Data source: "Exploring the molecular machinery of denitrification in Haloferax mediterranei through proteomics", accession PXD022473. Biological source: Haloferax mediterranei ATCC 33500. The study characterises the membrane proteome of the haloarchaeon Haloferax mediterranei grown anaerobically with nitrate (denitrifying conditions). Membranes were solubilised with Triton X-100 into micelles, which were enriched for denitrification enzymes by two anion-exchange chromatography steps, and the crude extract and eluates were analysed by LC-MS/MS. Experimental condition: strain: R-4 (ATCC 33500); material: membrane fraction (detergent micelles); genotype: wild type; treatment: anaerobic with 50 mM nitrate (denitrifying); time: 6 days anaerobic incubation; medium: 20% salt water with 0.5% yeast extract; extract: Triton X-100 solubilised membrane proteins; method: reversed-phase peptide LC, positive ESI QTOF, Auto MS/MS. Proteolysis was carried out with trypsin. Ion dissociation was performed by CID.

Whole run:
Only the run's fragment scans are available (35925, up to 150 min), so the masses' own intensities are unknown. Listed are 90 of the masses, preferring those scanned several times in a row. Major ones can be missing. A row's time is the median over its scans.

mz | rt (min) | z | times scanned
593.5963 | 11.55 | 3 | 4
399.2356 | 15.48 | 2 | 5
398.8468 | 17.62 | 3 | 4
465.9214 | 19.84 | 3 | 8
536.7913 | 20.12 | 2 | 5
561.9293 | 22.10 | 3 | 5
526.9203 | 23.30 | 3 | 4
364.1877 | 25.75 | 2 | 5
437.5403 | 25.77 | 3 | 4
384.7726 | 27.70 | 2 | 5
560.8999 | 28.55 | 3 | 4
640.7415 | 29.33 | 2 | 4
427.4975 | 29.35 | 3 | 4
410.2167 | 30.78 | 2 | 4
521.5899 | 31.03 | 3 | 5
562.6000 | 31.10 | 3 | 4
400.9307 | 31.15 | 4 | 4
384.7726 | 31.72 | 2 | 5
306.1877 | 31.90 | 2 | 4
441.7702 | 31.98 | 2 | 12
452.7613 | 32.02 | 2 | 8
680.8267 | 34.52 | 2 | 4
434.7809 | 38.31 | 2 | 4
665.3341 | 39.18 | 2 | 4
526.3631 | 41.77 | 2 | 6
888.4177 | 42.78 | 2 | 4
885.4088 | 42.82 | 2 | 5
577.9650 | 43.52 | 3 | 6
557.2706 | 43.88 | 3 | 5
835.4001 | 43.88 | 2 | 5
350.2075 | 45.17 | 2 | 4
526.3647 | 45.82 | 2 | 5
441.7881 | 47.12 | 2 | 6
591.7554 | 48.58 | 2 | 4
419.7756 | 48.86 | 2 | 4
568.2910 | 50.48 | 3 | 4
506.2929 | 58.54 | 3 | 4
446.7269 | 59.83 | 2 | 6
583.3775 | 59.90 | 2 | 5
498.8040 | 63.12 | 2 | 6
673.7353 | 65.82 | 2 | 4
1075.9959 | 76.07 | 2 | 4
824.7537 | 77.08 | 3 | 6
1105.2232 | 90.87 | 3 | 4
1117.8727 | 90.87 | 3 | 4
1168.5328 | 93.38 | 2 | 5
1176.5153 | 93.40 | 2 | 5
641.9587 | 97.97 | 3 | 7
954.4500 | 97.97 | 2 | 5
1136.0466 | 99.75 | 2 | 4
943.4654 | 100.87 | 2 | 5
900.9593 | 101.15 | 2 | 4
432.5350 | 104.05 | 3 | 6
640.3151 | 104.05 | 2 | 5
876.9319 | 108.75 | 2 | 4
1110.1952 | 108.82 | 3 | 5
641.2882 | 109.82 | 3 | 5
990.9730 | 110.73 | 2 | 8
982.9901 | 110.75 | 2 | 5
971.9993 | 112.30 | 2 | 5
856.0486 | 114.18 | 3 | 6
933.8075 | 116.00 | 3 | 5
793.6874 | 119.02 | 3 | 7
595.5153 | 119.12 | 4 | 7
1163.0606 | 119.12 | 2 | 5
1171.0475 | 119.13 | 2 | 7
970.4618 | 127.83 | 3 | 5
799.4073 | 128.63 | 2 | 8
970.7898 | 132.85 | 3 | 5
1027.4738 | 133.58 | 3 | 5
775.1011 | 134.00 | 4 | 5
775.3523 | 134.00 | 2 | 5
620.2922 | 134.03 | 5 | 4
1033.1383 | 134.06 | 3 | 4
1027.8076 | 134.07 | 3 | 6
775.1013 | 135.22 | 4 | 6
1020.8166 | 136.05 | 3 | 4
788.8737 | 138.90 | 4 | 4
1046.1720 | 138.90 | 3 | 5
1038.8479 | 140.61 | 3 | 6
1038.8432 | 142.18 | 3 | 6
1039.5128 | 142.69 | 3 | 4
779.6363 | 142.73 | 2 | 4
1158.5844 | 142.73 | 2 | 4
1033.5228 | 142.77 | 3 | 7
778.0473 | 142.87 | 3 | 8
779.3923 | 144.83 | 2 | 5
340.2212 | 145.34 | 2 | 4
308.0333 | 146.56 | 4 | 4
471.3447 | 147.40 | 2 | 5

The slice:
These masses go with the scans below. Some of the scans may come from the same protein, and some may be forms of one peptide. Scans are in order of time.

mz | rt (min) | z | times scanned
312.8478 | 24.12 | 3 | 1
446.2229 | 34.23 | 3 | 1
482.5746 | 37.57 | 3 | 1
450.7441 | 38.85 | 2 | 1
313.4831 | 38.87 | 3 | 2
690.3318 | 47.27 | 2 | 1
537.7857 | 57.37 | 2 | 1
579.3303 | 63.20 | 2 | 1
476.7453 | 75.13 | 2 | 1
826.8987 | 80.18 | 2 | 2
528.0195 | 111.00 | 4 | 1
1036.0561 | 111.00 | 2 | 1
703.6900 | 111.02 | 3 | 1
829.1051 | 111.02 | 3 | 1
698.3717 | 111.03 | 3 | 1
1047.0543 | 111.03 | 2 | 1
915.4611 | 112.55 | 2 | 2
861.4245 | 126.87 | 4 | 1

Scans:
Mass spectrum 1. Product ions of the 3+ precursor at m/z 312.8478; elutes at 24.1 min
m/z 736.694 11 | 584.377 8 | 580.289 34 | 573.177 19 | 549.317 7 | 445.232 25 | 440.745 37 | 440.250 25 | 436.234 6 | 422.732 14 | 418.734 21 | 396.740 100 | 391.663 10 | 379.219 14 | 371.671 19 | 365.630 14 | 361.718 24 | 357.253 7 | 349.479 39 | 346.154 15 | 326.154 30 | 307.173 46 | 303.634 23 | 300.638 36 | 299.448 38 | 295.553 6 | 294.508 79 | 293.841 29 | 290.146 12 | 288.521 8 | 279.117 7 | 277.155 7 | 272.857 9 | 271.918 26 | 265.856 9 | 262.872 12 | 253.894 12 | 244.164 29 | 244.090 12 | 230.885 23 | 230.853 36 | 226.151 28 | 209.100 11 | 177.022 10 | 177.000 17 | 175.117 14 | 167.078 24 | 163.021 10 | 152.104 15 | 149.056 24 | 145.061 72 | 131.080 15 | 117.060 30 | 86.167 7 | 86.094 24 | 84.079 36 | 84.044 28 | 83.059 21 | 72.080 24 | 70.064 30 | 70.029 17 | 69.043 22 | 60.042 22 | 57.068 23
Annotated peaks:
244.164 → y2 +PK
357.253 → y3 +L
584.377 → y5 +VQ
396.740 → y7^2 +AH
440.250 → y8^2 +S
293.841 → y8^3
145.061 → b2 +GS
580.289 → b6
307.173 → precursor-NH3^3
436.234 → internal AHVQ
70.064 → Imm-P
72.080 → Imm-V
84.044 → Imm-Q-NH3
86.094 → Imm-L/I
What it could be:
1) GSAHVQLPK | fairly high, 90%

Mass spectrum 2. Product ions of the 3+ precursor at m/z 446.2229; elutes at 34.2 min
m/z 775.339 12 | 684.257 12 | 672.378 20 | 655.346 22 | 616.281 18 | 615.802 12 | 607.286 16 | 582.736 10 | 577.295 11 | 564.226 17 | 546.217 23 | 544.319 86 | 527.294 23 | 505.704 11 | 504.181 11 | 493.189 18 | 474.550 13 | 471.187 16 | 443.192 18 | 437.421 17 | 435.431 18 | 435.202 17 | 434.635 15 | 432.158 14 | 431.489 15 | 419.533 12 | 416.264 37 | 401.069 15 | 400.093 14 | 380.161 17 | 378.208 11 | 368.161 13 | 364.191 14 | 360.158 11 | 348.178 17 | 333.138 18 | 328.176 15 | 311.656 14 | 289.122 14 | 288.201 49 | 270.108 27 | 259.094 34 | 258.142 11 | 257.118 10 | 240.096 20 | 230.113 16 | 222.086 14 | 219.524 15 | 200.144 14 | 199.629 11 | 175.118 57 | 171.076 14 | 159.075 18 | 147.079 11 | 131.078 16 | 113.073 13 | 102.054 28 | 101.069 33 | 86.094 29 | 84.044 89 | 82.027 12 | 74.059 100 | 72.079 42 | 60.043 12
Annotated peaks:
175.118 → y1 +R
288.201 → y2 +L
416.264 → y3 +Q
544.319 → y4 +Q
672.378 → y5 +Q
159.075 → b2 +AS
564.226 → b5 +EEF
527.294 → y4-NH3
655.346 → y5-NH3
328.176 → y5-NH3^2
378.208 → y6-H2O^2
270.108 → b3-H2O
546.217 → b5-H2O
493.189 → internal SEEF
60.043 → Imm-S
74.059 → Imm-T
84.044 → Imm-E-H2O
86.094 → Imm-L/I
101.069 → Imm-Q
102.054 → Imm-E
What it could be:
1) ASEEFTQQQLR | high, 99%

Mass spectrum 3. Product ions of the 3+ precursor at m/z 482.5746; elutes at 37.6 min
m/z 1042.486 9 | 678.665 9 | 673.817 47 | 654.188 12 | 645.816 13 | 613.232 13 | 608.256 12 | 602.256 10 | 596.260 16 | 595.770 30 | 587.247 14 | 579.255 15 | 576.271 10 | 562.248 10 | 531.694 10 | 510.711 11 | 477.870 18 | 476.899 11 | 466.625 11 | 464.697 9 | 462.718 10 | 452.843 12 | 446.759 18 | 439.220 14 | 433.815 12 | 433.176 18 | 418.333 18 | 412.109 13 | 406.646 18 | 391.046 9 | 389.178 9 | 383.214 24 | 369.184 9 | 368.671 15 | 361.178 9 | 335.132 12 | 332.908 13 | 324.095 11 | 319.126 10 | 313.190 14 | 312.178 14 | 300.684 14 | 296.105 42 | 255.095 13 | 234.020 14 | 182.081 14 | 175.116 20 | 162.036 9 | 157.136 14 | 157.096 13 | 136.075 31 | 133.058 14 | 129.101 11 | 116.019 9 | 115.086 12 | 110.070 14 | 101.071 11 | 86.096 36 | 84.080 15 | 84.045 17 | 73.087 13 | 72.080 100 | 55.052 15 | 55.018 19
Annotated peaks:
175.116 → y1 +R
312.178 → y2 +H
383.214 → y3 +A
595.770 → y9^2
673.817 → y11^2 +GV
157.096 → b2 +VG
579.255 → b5 +VC[Carbamidomethyl]Y
368.671 → y6-H2O^2
587.247 → y9-NH3^2
129.101 → a2
476.899 → precursor-NH3^3
72.080 → Imm-V
84.045 → Imm-E-H2O
86.096 → Imm-L/I
101.071 → Imm-Q
110.070 → Imm-H
136.075 → Imm-Y
What it could be:
1) VGVC[Carbamidomethyl]YLQNEAHR | high, 99%

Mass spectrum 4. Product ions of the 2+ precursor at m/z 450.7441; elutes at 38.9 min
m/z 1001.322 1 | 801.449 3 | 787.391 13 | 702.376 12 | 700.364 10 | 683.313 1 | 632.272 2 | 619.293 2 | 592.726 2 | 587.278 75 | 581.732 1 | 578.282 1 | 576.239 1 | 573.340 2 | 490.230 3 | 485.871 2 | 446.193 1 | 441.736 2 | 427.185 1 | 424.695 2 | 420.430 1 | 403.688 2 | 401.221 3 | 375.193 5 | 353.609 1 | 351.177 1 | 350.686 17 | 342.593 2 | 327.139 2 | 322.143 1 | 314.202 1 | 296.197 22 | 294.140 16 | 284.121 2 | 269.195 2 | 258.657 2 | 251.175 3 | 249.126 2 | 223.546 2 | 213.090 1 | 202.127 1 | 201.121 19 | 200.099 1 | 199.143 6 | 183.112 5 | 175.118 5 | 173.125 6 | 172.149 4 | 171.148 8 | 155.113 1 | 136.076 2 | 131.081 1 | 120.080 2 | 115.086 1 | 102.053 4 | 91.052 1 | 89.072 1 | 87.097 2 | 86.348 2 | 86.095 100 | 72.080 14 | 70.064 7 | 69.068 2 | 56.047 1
Annotated peaks:
175.118 → y1 +R
375.193 → y3 +AE
490.230 → y4 +D
587.278 → y5 +P
294.140 → y5^2
700.364 → y6 +I
350.686 → y6^2
787.391 → y7 +S
201.121 → b2 +IS
314.202 → b3 +I
183.112 → b2-H2O
296.197 → b3-H2O
173.125 → a2
441.736 → precursor-H2O^2
284.121 → internal PDA
70.064 → Imm-P
86.095 → Imm-L/I
102.053 → Imm-E
87.097 → Imm-L/I 13C
What it could be:
1) ISIPDAER | high, 99%

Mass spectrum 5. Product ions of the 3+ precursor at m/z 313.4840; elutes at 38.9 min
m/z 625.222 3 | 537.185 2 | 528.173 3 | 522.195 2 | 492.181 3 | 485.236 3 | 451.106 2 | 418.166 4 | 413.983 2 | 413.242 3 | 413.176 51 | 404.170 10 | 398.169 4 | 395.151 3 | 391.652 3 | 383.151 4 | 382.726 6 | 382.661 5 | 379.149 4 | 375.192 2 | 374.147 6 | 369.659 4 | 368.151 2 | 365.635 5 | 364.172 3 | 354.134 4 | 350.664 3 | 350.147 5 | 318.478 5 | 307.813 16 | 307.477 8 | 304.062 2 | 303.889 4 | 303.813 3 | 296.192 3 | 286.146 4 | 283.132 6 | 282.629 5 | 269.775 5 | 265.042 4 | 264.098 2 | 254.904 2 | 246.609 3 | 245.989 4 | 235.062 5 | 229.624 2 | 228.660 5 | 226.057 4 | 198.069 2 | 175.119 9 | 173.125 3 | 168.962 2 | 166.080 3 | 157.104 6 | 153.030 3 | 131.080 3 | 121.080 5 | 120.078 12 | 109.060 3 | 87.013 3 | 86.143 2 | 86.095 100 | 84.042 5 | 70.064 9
Compared with scan 4, this peptide measures about 37.96 Da heavier. Shared peaks include scan 4's y1 and y3. Shifted by that mass, divided by the ion's charge: that scan's y5 to 625.222, y6^2 to 369.659.
Annotated peaks:
175.119 → y1 +R
375.192 → y3 +AE
528.173 → y4 +D[Cation:K]
625.222 → y5 +P
369.659 → y6^2 +I
413.176 → y7^2 +S
286.146 → y2-H2O
404.170 → y7-H2O^2
296.192 → b3-H2O
173.125 → a2
307.477 → precursor-H2O^3
307.813 → precursor-NH3^3
70.064 → Imm-P
84.042 → Imm-E-H2O
86.095 → Imm-L/I
What it could be:
1) ISIPDAER plus a potassium ion in place of a proton (+37.956 Da), site not determined | fairly high, 90%

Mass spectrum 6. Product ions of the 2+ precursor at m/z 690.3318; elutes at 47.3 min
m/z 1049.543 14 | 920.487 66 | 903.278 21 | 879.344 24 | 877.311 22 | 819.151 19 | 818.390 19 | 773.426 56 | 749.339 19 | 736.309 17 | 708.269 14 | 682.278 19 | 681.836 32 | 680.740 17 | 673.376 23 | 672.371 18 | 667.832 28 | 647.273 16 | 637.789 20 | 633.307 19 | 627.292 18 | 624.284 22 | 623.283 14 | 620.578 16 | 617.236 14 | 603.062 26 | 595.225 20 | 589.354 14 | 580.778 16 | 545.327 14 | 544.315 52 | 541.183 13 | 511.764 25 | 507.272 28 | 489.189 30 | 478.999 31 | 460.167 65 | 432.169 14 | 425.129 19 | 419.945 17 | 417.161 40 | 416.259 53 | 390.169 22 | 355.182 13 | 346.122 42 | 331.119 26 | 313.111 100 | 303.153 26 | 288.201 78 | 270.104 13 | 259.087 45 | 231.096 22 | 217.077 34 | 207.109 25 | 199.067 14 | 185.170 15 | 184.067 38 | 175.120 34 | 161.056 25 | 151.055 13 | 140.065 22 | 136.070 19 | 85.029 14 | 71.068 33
Relative to scan 2, the neutral mass is about 43.00 Da heavier. The peaks in common include scan 2's y1, y2, y3, y4 and y5.
Annotated peaks:
175.120 → y1 +R
288.201 → y2 +L
416.259 → y3 +Q
544.315 → y4 +Q
672.371 → y5 +Q
773.426 → y6 +T
920.487 → y7 +F
1049.543 → y8 +E
633.307 → y10^2 +SE
331.119 → b3 +[Carbamyl]-ASE
460.167 → b4 +E
708.269 → b6 +FT
580.778 → y9-H2O^2
313.111 → b3-H2O
432.169 → a4
346.122 → internal SEE
What it could be:
1) [Carbamyl]-ASEEFTQQQLR | fairly high, 90%

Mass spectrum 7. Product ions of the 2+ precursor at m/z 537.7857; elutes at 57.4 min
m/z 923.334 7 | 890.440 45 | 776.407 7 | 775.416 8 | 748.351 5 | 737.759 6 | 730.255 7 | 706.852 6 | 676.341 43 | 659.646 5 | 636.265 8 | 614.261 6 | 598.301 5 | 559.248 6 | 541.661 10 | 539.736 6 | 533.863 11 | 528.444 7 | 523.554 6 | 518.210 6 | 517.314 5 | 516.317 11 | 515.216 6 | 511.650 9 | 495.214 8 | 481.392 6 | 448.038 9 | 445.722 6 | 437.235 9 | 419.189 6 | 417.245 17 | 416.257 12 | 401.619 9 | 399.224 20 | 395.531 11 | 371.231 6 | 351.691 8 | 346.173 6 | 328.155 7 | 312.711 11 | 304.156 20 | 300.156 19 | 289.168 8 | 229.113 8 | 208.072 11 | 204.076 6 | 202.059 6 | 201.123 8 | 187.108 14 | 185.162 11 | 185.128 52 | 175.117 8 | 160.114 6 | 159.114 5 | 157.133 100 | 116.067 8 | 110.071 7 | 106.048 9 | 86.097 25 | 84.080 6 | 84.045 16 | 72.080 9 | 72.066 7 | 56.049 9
Annotated peaks:
175.117 → y1 +R
304.156 → y2 +E
417.245 → y3 +L
516.317 → y4 +V
676.341 → y5 +C[Carbamidomethyl]
775.416 → y6 +V
890.440 → y7 +D
445.722 → y7^2
185.128 → b2 +AL
300.156 → b3 +D
399.224 → b4 +V
559.248 → b5 +C[Carbamidomethyl]
157.133 → a2
371.231 → a4
72.080 → Imm-V
84.045 → Imm-E-H2O
86.097 → Imm-L/I
What it could be:
1) ALDVC[Carbamidomethyl]VLER | high, 99%

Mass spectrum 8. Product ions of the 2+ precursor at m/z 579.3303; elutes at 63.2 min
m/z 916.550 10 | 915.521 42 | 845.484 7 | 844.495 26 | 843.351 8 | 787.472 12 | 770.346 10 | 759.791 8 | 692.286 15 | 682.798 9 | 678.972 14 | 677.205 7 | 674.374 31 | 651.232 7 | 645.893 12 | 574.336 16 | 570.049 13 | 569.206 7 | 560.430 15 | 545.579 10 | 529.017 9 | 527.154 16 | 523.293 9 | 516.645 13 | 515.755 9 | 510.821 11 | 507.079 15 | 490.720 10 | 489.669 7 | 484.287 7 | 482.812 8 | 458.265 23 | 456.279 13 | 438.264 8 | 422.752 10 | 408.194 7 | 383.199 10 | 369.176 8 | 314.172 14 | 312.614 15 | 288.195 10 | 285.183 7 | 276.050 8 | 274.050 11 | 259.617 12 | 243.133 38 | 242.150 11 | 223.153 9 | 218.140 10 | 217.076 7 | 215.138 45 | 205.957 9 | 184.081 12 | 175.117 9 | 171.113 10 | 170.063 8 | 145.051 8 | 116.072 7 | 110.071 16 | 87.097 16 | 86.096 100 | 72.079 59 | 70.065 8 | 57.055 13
Annotated peaks:
175.117 → y1 +R
674.374 → y6
787.472 → y7 +L
844.495 → y8 +G
422.752 → y8^2
915.521 → y9 +A
458.265 → y9^2
243.133 → b2 +LE
314.172 → b3 +A
215.138 → a2
242.150 → internal AGL
86.096 → Imm-L/I
What it could be:
1) LEAGLTDGLIR | high, 99%

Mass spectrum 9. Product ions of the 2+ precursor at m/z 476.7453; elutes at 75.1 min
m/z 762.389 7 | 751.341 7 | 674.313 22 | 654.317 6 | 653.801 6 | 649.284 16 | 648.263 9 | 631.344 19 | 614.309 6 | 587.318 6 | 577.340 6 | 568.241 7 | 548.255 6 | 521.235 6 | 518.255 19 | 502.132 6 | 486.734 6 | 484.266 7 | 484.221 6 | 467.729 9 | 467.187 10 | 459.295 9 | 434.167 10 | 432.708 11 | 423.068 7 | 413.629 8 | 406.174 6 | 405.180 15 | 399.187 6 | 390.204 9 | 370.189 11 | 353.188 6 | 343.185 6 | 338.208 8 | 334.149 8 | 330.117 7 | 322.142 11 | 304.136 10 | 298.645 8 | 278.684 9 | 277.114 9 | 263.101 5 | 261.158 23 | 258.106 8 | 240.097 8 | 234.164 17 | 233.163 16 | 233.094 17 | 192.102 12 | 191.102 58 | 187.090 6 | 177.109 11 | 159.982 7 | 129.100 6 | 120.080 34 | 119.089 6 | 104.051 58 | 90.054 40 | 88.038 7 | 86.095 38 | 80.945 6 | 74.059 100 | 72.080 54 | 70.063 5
Annotated peaks:
90.054 → y1 +A
191.102 → y2 +T
322.142 → y3 +M
261.158 → b2 +LF
390.204 → b3 +E
518.255 → b4 +Q
631.344 → b5 +L
762.389 → b6 +M
304.136 → y3-H2O
674.313 → y6-H2O
614.309 → b5-NH3
233.163 → a2
233.094 → internal MT
240.097 → internal EQ-H2O
258.106 → internal EQ
74.059 → Imm-T
86.095 → Imm-L/I
104.051 → Imm-M
120.080 → Imm-F
What it could be:
1) LFEQLMTA | high, 98%

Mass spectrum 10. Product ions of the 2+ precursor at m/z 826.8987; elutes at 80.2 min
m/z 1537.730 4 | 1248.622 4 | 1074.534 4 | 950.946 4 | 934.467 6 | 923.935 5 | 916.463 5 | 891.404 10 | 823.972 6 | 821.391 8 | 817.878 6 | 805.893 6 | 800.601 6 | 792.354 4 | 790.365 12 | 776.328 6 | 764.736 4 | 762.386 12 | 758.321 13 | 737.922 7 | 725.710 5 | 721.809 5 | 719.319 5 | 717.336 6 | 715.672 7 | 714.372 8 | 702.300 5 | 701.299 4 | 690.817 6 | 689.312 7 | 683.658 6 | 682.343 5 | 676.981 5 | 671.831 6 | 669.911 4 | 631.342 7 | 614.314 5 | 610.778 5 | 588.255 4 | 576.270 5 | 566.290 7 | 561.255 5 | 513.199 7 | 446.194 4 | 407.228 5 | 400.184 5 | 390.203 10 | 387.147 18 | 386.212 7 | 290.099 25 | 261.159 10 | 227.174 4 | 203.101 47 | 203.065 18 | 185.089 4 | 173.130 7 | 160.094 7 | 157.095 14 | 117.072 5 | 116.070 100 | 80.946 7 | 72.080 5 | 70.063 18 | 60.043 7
Compared with scan 9, the neutral mass is about 700.31 Da heavier. Shared peaks include scan 9's b2, b3, b5 and b6. Moved by the same mass: scan 9's y1 to 790.365 (y9 here), y2 to 891.404 (y10 here).
Annotated peaks:
116.070 → y1 +P
203.101 → y2 +S
561.255 → y6
719.319 → y8 +GT
790.365 → y9 +A
891.404 → y10 +T
261.159 → b2 +LF
390.203 → b3 +E
631.342 → b5 +QL
762.386 → b6 +M
934.467 → b8 +TA
1248.622 → b12
1537.730 → b15 +SDS
185.089 → y2-H2O
387.147 → y4-H2O
701.299 → y8-H2O
614.314 → b5-NH3
916.463 → b8-H2O
1074.534 → b10-H2O
817.878 → precursor-H2O^2
157.095 → internal GV
203.065 → internal SD
290.099 → internal SDS
60.043 → Imm-S
70.063 → Imm-P
72.080 → Imm-V
117.072 → y1 13C
What it could be:
1) LFEQLMTAGTGVSDSP | high, 99%

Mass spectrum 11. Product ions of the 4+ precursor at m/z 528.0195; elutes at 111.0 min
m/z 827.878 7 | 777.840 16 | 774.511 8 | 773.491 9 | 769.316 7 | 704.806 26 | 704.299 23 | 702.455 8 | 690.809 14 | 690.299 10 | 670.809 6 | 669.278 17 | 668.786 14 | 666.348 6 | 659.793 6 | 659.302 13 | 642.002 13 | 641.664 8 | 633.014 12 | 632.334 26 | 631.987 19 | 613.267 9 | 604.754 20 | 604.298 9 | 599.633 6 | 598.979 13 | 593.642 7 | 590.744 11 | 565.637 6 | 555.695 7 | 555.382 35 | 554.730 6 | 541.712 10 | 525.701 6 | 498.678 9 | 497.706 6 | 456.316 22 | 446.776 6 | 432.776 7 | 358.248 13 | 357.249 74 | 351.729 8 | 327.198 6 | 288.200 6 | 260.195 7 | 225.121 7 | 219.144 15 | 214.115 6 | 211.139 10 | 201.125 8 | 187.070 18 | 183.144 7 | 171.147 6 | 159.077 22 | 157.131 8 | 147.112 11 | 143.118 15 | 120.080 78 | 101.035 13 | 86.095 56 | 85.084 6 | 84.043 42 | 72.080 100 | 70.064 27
Annotated peaks:
147.112 → y1 +K
260.195 → y2 +I
357.249 → y3 +P
456.316 → y4 +V
555.382 → y5 +V
702.455 → y6 +F
351.729 → y6^2
773.491 → y7 +A
187.070 → b2 +DA
159.077 → a2
70.064 → Imm-P
72.080 → Imm-V
84.043 → Imm-E-H2O
86.095 → Imm-L/I
120.080 → Imm-F
What it could be:
1) DALDIEEGDLVQAFVVPIK with a calcium ion in place of two protons (+37.947 Da) (unlocalised) | low, 40%

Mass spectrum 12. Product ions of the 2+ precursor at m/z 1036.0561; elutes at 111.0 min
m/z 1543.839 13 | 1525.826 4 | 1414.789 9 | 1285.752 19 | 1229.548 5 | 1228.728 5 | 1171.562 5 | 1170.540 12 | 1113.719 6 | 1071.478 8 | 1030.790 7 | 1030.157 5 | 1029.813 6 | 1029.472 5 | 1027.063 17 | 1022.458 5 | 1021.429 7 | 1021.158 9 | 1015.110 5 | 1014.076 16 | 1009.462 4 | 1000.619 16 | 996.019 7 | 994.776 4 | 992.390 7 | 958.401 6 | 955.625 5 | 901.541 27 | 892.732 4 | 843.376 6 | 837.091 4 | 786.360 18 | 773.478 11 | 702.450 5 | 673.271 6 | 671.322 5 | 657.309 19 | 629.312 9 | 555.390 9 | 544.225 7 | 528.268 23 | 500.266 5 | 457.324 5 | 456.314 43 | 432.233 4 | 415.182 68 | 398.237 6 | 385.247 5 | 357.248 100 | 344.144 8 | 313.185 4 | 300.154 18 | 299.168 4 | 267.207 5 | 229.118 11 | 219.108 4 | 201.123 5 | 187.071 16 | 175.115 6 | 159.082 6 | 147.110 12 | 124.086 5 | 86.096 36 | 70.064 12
Annotated peaks:
147.110 → y1 +K
357.248 → y3 +PI
456.314 → y4 +V
555.390 → y5 +V
702.450 → y6 +F
773.478 → y7 +A
901.541 → y8 +Q
1000.619 → y9 +V
1113.719 → y10 +L
1228.728 → y11 +D
1285.752 → y12 +G
1414.789 → y13 +E
1543.839 → y14 +E
187.071 → b2 +DA
300.154 → b3 +L
415.182 → b4 +D
528.268 → b5 +I
657.309 → b6 +E
786.360 → b7 +E
843.376 → b8 +G
958.401 → b9 +D
1071.478 → b10 +L
1170.540 → b11 +V
1525.826 → y14-H2O
629.312 → a6
1027.063 → precursor-H2O^2
201.123 → internal LD-CO
229.118 → internal LD
70.064 → Imm-P
86.096 → Imm-L/I
What it could be:
1) DALDIEEGDLVQAFVVPIK | high, 99%

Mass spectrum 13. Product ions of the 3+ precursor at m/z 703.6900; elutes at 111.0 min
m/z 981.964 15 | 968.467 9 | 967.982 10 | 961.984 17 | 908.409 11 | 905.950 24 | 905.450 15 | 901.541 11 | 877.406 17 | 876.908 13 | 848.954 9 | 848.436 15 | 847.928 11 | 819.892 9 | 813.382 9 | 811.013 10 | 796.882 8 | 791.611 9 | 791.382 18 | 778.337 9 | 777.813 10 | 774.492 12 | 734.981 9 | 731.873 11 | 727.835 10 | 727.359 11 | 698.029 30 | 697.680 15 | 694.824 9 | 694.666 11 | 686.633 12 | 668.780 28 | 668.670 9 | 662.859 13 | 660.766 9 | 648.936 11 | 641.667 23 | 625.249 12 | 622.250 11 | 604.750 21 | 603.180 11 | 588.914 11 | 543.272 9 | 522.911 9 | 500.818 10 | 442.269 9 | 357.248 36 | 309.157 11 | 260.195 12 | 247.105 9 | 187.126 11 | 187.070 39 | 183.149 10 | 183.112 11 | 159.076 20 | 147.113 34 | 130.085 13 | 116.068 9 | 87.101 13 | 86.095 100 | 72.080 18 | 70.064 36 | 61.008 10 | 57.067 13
Relative to scan 12, this peptide measures about 37.95 Da heavier. The peaks in common include that scan's b2, y1, y3 and y8.
Annotated peaks:
147.113 → y1 +K
260.195 → y2 +I
357.248 → y3 +P
901.541 → y8
500.818 → y9^2 +V
791.382 → y14^2
847.928 → y15^2 +I
905.450 → y16^2 +D
961.984 → y17^2 +L
187.070 → b2 +DA
130.085 → y1-NH3
159.076 → a2
697.680 → precursor-H2O^3
70.064 → Imm-P
72.080 → Imm-V
86.095 → Imm-L/I
848.436 → y15^2 13C
905.950 → y16^2 13C
What it could be:
1) DALDIEEGDLVQAFVVPIK, carrying a calcium ion in place of two protons (+37.947 Da) at an undetermined site | fairly high, 90%

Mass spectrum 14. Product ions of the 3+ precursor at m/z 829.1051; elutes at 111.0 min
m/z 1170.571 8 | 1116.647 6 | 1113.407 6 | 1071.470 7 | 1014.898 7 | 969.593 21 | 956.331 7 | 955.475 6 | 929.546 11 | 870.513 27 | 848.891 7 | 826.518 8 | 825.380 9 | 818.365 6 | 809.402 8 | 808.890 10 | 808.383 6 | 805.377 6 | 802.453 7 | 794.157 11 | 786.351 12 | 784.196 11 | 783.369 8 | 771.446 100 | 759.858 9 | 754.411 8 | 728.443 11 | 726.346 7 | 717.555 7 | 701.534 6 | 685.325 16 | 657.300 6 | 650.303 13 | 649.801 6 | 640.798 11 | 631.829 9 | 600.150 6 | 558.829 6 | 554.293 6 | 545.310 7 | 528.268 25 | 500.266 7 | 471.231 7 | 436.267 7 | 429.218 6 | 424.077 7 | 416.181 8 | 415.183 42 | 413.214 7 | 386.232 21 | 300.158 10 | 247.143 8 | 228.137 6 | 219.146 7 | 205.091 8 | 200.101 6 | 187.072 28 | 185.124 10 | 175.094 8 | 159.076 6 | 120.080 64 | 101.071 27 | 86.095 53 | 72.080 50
Against scan 12, this peptide measures about 414.20 Da heavier. Shared peaks include scan 12's b2, b3, b4, b5, b6, b7 and b10. Shifted by that mass: scan 12's y3 to 771.446 (y6 here), y4 to 870.513 (y7 here), y5 to 969.593 (y8 here), y6 to 1116.647 (y9 here).
Annotated peaks:
771.446 → y6
386.232 → y6^2
870.513 → y7 +V
969.593 → y8 +V
1116.647 → y9 +F
558.829 → y9^2
187.072 → b2 +DA
300.158 → b3 +L
415.183 → b4 +D
528.268 → b5 +I
657.300 → b6 +E
786.351 → b7 +E
1071.470 → b10 +GDL
1170.571 → b11 +V
754.411 → y6-NH3
159.076 → a2
228.137 → internal VQ
247.143 → internal FV
72.080 → Imm-V
86.095 → Imm-L/I
101.071 → Imm-Q
120.080 → Imm-F
What it could be:
1) DALDIEEGDLVQAFVVPIK[Carbamyl]QSR | fairly high, 90%

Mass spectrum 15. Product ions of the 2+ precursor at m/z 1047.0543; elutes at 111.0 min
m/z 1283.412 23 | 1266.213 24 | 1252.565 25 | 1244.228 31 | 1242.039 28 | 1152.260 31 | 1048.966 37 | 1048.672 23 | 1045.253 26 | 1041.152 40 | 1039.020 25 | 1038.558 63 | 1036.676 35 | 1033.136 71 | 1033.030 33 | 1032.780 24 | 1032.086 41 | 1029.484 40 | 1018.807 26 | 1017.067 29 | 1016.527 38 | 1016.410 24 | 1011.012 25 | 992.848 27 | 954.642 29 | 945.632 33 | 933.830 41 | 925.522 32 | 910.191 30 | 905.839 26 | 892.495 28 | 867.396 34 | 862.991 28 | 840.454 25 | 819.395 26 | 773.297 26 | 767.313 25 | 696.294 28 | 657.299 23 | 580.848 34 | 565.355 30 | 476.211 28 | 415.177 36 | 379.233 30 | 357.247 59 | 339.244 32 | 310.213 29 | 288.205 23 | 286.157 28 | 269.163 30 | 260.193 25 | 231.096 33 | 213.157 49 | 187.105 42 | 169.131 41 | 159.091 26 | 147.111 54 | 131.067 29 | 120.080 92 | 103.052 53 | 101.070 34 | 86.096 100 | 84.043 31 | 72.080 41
Annotated peaks:
147.111 → y1 +K
260.193 → y2 +I
357.247 → y3 +P
415.177 → b4
657.299 → b6 +IE
72.080 → Imm-V
84.043 → Imm-E-H2O
86.096 → Imm-L/I
101.070 → Imm-Q
120.080 → Imm-F
What it could be:
1) DALDIEEGDLVQAFVVPIK, carrying a sodium ion in place of a proton (+21.982 Da) at an undetermined site | very low, 30%

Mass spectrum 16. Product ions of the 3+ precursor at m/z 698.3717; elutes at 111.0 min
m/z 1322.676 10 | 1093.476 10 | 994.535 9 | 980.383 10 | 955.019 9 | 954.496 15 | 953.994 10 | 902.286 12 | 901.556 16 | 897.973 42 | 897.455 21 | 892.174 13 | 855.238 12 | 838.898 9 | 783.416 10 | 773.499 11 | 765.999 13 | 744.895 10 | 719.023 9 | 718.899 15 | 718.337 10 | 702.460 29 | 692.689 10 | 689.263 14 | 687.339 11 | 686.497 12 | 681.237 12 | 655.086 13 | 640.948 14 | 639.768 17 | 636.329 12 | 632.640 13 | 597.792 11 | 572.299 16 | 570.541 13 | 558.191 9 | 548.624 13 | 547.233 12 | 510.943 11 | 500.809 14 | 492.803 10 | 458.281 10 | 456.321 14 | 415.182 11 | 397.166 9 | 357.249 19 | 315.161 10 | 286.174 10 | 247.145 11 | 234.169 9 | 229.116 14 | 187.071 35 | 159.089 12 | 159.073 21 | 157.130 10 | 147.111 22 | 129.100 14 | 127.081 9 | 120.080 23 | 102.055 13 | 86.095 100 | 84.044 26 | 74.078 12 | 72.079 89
Relative to scan 12, the neutral mass is about 22.00 Da heavier. Recurring here: that scan's b2, b4, y1, y3, y4, y6 and y8. Moved by the same mass: that scan's b9 to 980.383, b10 to 1093.476.
Annotated peaks:
147.111 → y1 +K
357.249 → y3 +PI
456.321 → y4 +V
702.460 → y6 +FV
773.499 → y7 +A
901.556 → y8 +Q
500.809 → y9^2 +V
718.899 → y13^2
783.416 → y14^2 +E
897.455 → y16^2 +DI
953.994 → y17^2 +L
187.071 → b2 +DA
415.182 → b4 +LD
980.383 → b9
1093.476 → b10 +L
397.166 → b4-H2O
159.073 → a2
692.689 → precursor-NH3^3
247.145 → internal FV
72.079 → Imm-V
84.044 → Imm-E-H2O
86.095 → Imm-L/I
102.055 → Imm-E
120.080 → Imm-F
954.496 → y17^2 13C
What it could be:
1) DALDIEEGDLVQAFVVPIK plus a sodium ion in place of a proton (+21.982 Da), site not determined | fairly high, 90%

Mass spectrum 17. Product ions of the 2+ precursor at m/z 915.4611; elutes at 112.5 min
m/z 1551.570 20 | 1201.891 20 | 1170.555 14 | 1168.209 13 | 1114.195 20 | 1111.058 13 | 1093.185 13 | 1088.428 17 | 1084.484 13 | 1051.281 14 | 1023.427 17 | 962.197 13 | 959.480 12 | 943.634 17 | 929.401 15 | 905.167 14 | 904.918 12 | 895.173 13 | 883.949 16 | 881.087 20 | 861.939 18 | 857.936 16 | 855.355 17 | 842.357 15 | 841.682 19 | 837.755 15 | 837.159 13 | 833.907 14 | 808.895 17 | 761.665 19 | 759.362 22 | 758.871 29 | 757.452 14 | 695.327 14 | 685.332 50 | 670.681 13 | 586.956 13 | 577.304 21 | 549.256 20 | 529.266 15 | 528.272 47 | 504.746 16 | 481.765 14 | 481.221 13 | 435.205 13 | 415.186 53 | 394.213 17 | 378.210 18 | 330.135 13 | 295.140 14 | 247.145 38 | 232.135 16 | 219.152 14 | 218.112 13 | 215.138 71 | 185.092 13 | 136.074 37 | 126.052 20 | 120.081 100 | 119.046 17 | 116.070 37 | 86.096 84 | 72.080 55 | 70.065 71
Relative to scan 12, this peptide measures about 241.19 Da lighter. The peaks in common include that scan's b4, b5 and b11.
Annotated peaks:
116.070 → y1 +P
215.138 → y2 +V
415.186 → b4
528.272 → b5 +I
1170.555 → b11
70.065 → Imm-P
72.080 → Imm-V
86.096 → Imm-L/I
120.081 → Imm-F
What it could be:
1) DALDIEEGDLVQAFVVP | medium, 80%

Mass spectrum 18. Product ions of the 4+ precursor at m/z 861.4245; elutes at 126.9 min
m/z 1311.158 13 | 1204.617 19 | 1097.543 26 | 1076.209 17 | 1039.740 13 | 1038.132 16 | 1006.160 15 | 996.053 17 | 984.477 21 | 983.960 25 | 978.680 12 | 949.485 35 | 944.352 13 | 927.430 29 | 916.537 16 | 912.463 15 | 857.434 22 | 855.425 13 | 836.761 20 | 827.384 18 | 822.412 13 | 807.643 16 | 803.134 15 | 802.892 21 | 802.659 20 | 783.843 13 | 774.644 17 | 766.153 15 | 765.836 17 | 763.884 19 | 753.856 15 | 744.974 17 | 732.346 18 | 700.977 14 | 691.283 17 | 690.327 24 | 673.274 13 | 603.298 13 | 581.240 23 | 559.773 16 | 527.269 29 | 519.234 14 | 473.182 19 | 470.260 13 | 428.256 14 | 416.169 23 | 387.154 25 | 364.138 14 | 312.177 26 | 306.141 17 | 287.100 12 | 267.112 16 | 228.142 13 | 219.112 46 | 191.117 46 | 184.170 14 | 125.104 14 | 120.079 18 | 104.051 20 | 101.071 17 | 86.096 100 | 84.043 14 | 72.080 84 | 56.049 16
Annotated peaks:
312.177 → y2 +HR
527.269 → y5 +GGT
690.327 → y6 +Y
827.384 → y16^2
927.430 → y18^2 +EA
983.960 → y19^2 +L
1097.543 → y21^2 +NL
1311.158 → y25^2
219.112 → b2 +AF
306.141 → b3 +S
581.240 → b6 +SGM
691.283 → b8-H2O
1204.617 → b25-NH3^2
191.117 → a2
470.260 → internal NLLE
72.080 → Imm-V
84.043 → Imm-E-H2O
86.096 → Imm-L/I
104.051 → Imm-M
120.079 → Imm-F
What it could be:
1) AFSSGMGAINTVLNLLEAGDHVVAGNDVYGGTHR | fairly high, 90%

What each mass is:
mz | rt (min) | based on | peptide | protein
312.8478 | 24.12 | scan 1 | GSAHVQLPK | fixC
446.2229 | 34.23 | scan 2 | ASEEFTQQQLR | gap12
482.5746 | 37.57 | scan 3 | VGVC[Carbamidomethyl]YLQNEAHR | fixC
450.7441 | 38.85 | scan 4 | ISIPDAER | gap12
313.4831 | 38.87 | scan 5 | ISIPDAER with a potassium ion in place of a proton (+37.956 Da) (unlocalised) | gap12
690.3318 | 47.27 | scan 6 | [Carbamyl]-ASEEFTQQQLR | gap12
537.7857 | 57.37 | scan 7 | ALDVC[Carbamidomethyl]VLER | fixC
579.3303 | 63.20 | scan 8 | LEAGLTDGLIR | metC
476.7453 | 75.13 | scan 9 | LFEQLMTA | gap12
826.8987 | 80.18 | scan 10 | LFEQLMTAGTGVSDSP | gap12
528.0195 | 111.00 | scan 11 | DALDIEEGDLVQAFVVPIK with a calcium ion in place of two protons (+37.947 Da) (unlocalised) (only a guess) | gap12, if the peptide is right
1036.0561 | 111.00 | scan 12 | DALDIEEGDLVQAFVVPIK | gap12
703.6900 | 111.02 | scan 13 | DALDIEEGDLVQAFVVPIK plus a calcium ion in place of two protons (+37.947 Da), site not determined | gap12
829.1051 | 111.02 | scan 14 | DALDIEEGDLVQAFVVPIK[Carbamyl]QSR | gap12
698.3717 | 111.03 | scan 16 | DALDIEEGDLVQAFVVPIK plus a sodium ion in place of a proton (+21.982 Da), site not determined | gap12
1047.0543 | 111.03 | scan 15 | DALDIEEGDLVQAFVVPIK and a sodium ion in place of a proton (+21.982 Da), position not fixed by the fragments (only a guess) | gap12, if the peptide is right
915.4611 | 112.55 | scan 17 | DALDIEEGDLVQAFVVP (uncertain) | gap12, if the peptide is right
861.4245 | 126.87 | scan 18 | AFSSGMGAINTVLNLLEAGDHVVAGNDVYGGTHR | metC

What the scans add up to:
- Scans 1, 3 and 7: 3 peptides of FAD-dependent oxidoreductase (fixC, I3R5U2). These scans cover residues 157-165, 219-230 and 266-274 of its 410 residues.
- Scans 2, 4, 5, 6, 9, 10, 12, 13, 14 and 16: 6 peptides of Poly(3-hydroxyalkanoate) granule-associated 12 kDa protein (gap12, I3R9Z1). These scans cover residues 22-48 and 76-105 of its 110 residues. Scans 11, 15 and 17 may belong here too.
- Scans 8 and 18: 2 peptides of Cystathionine gamma-synthase (metC, I3R878). These scans cover residues 75-108 and 353-363 of its 386 residues.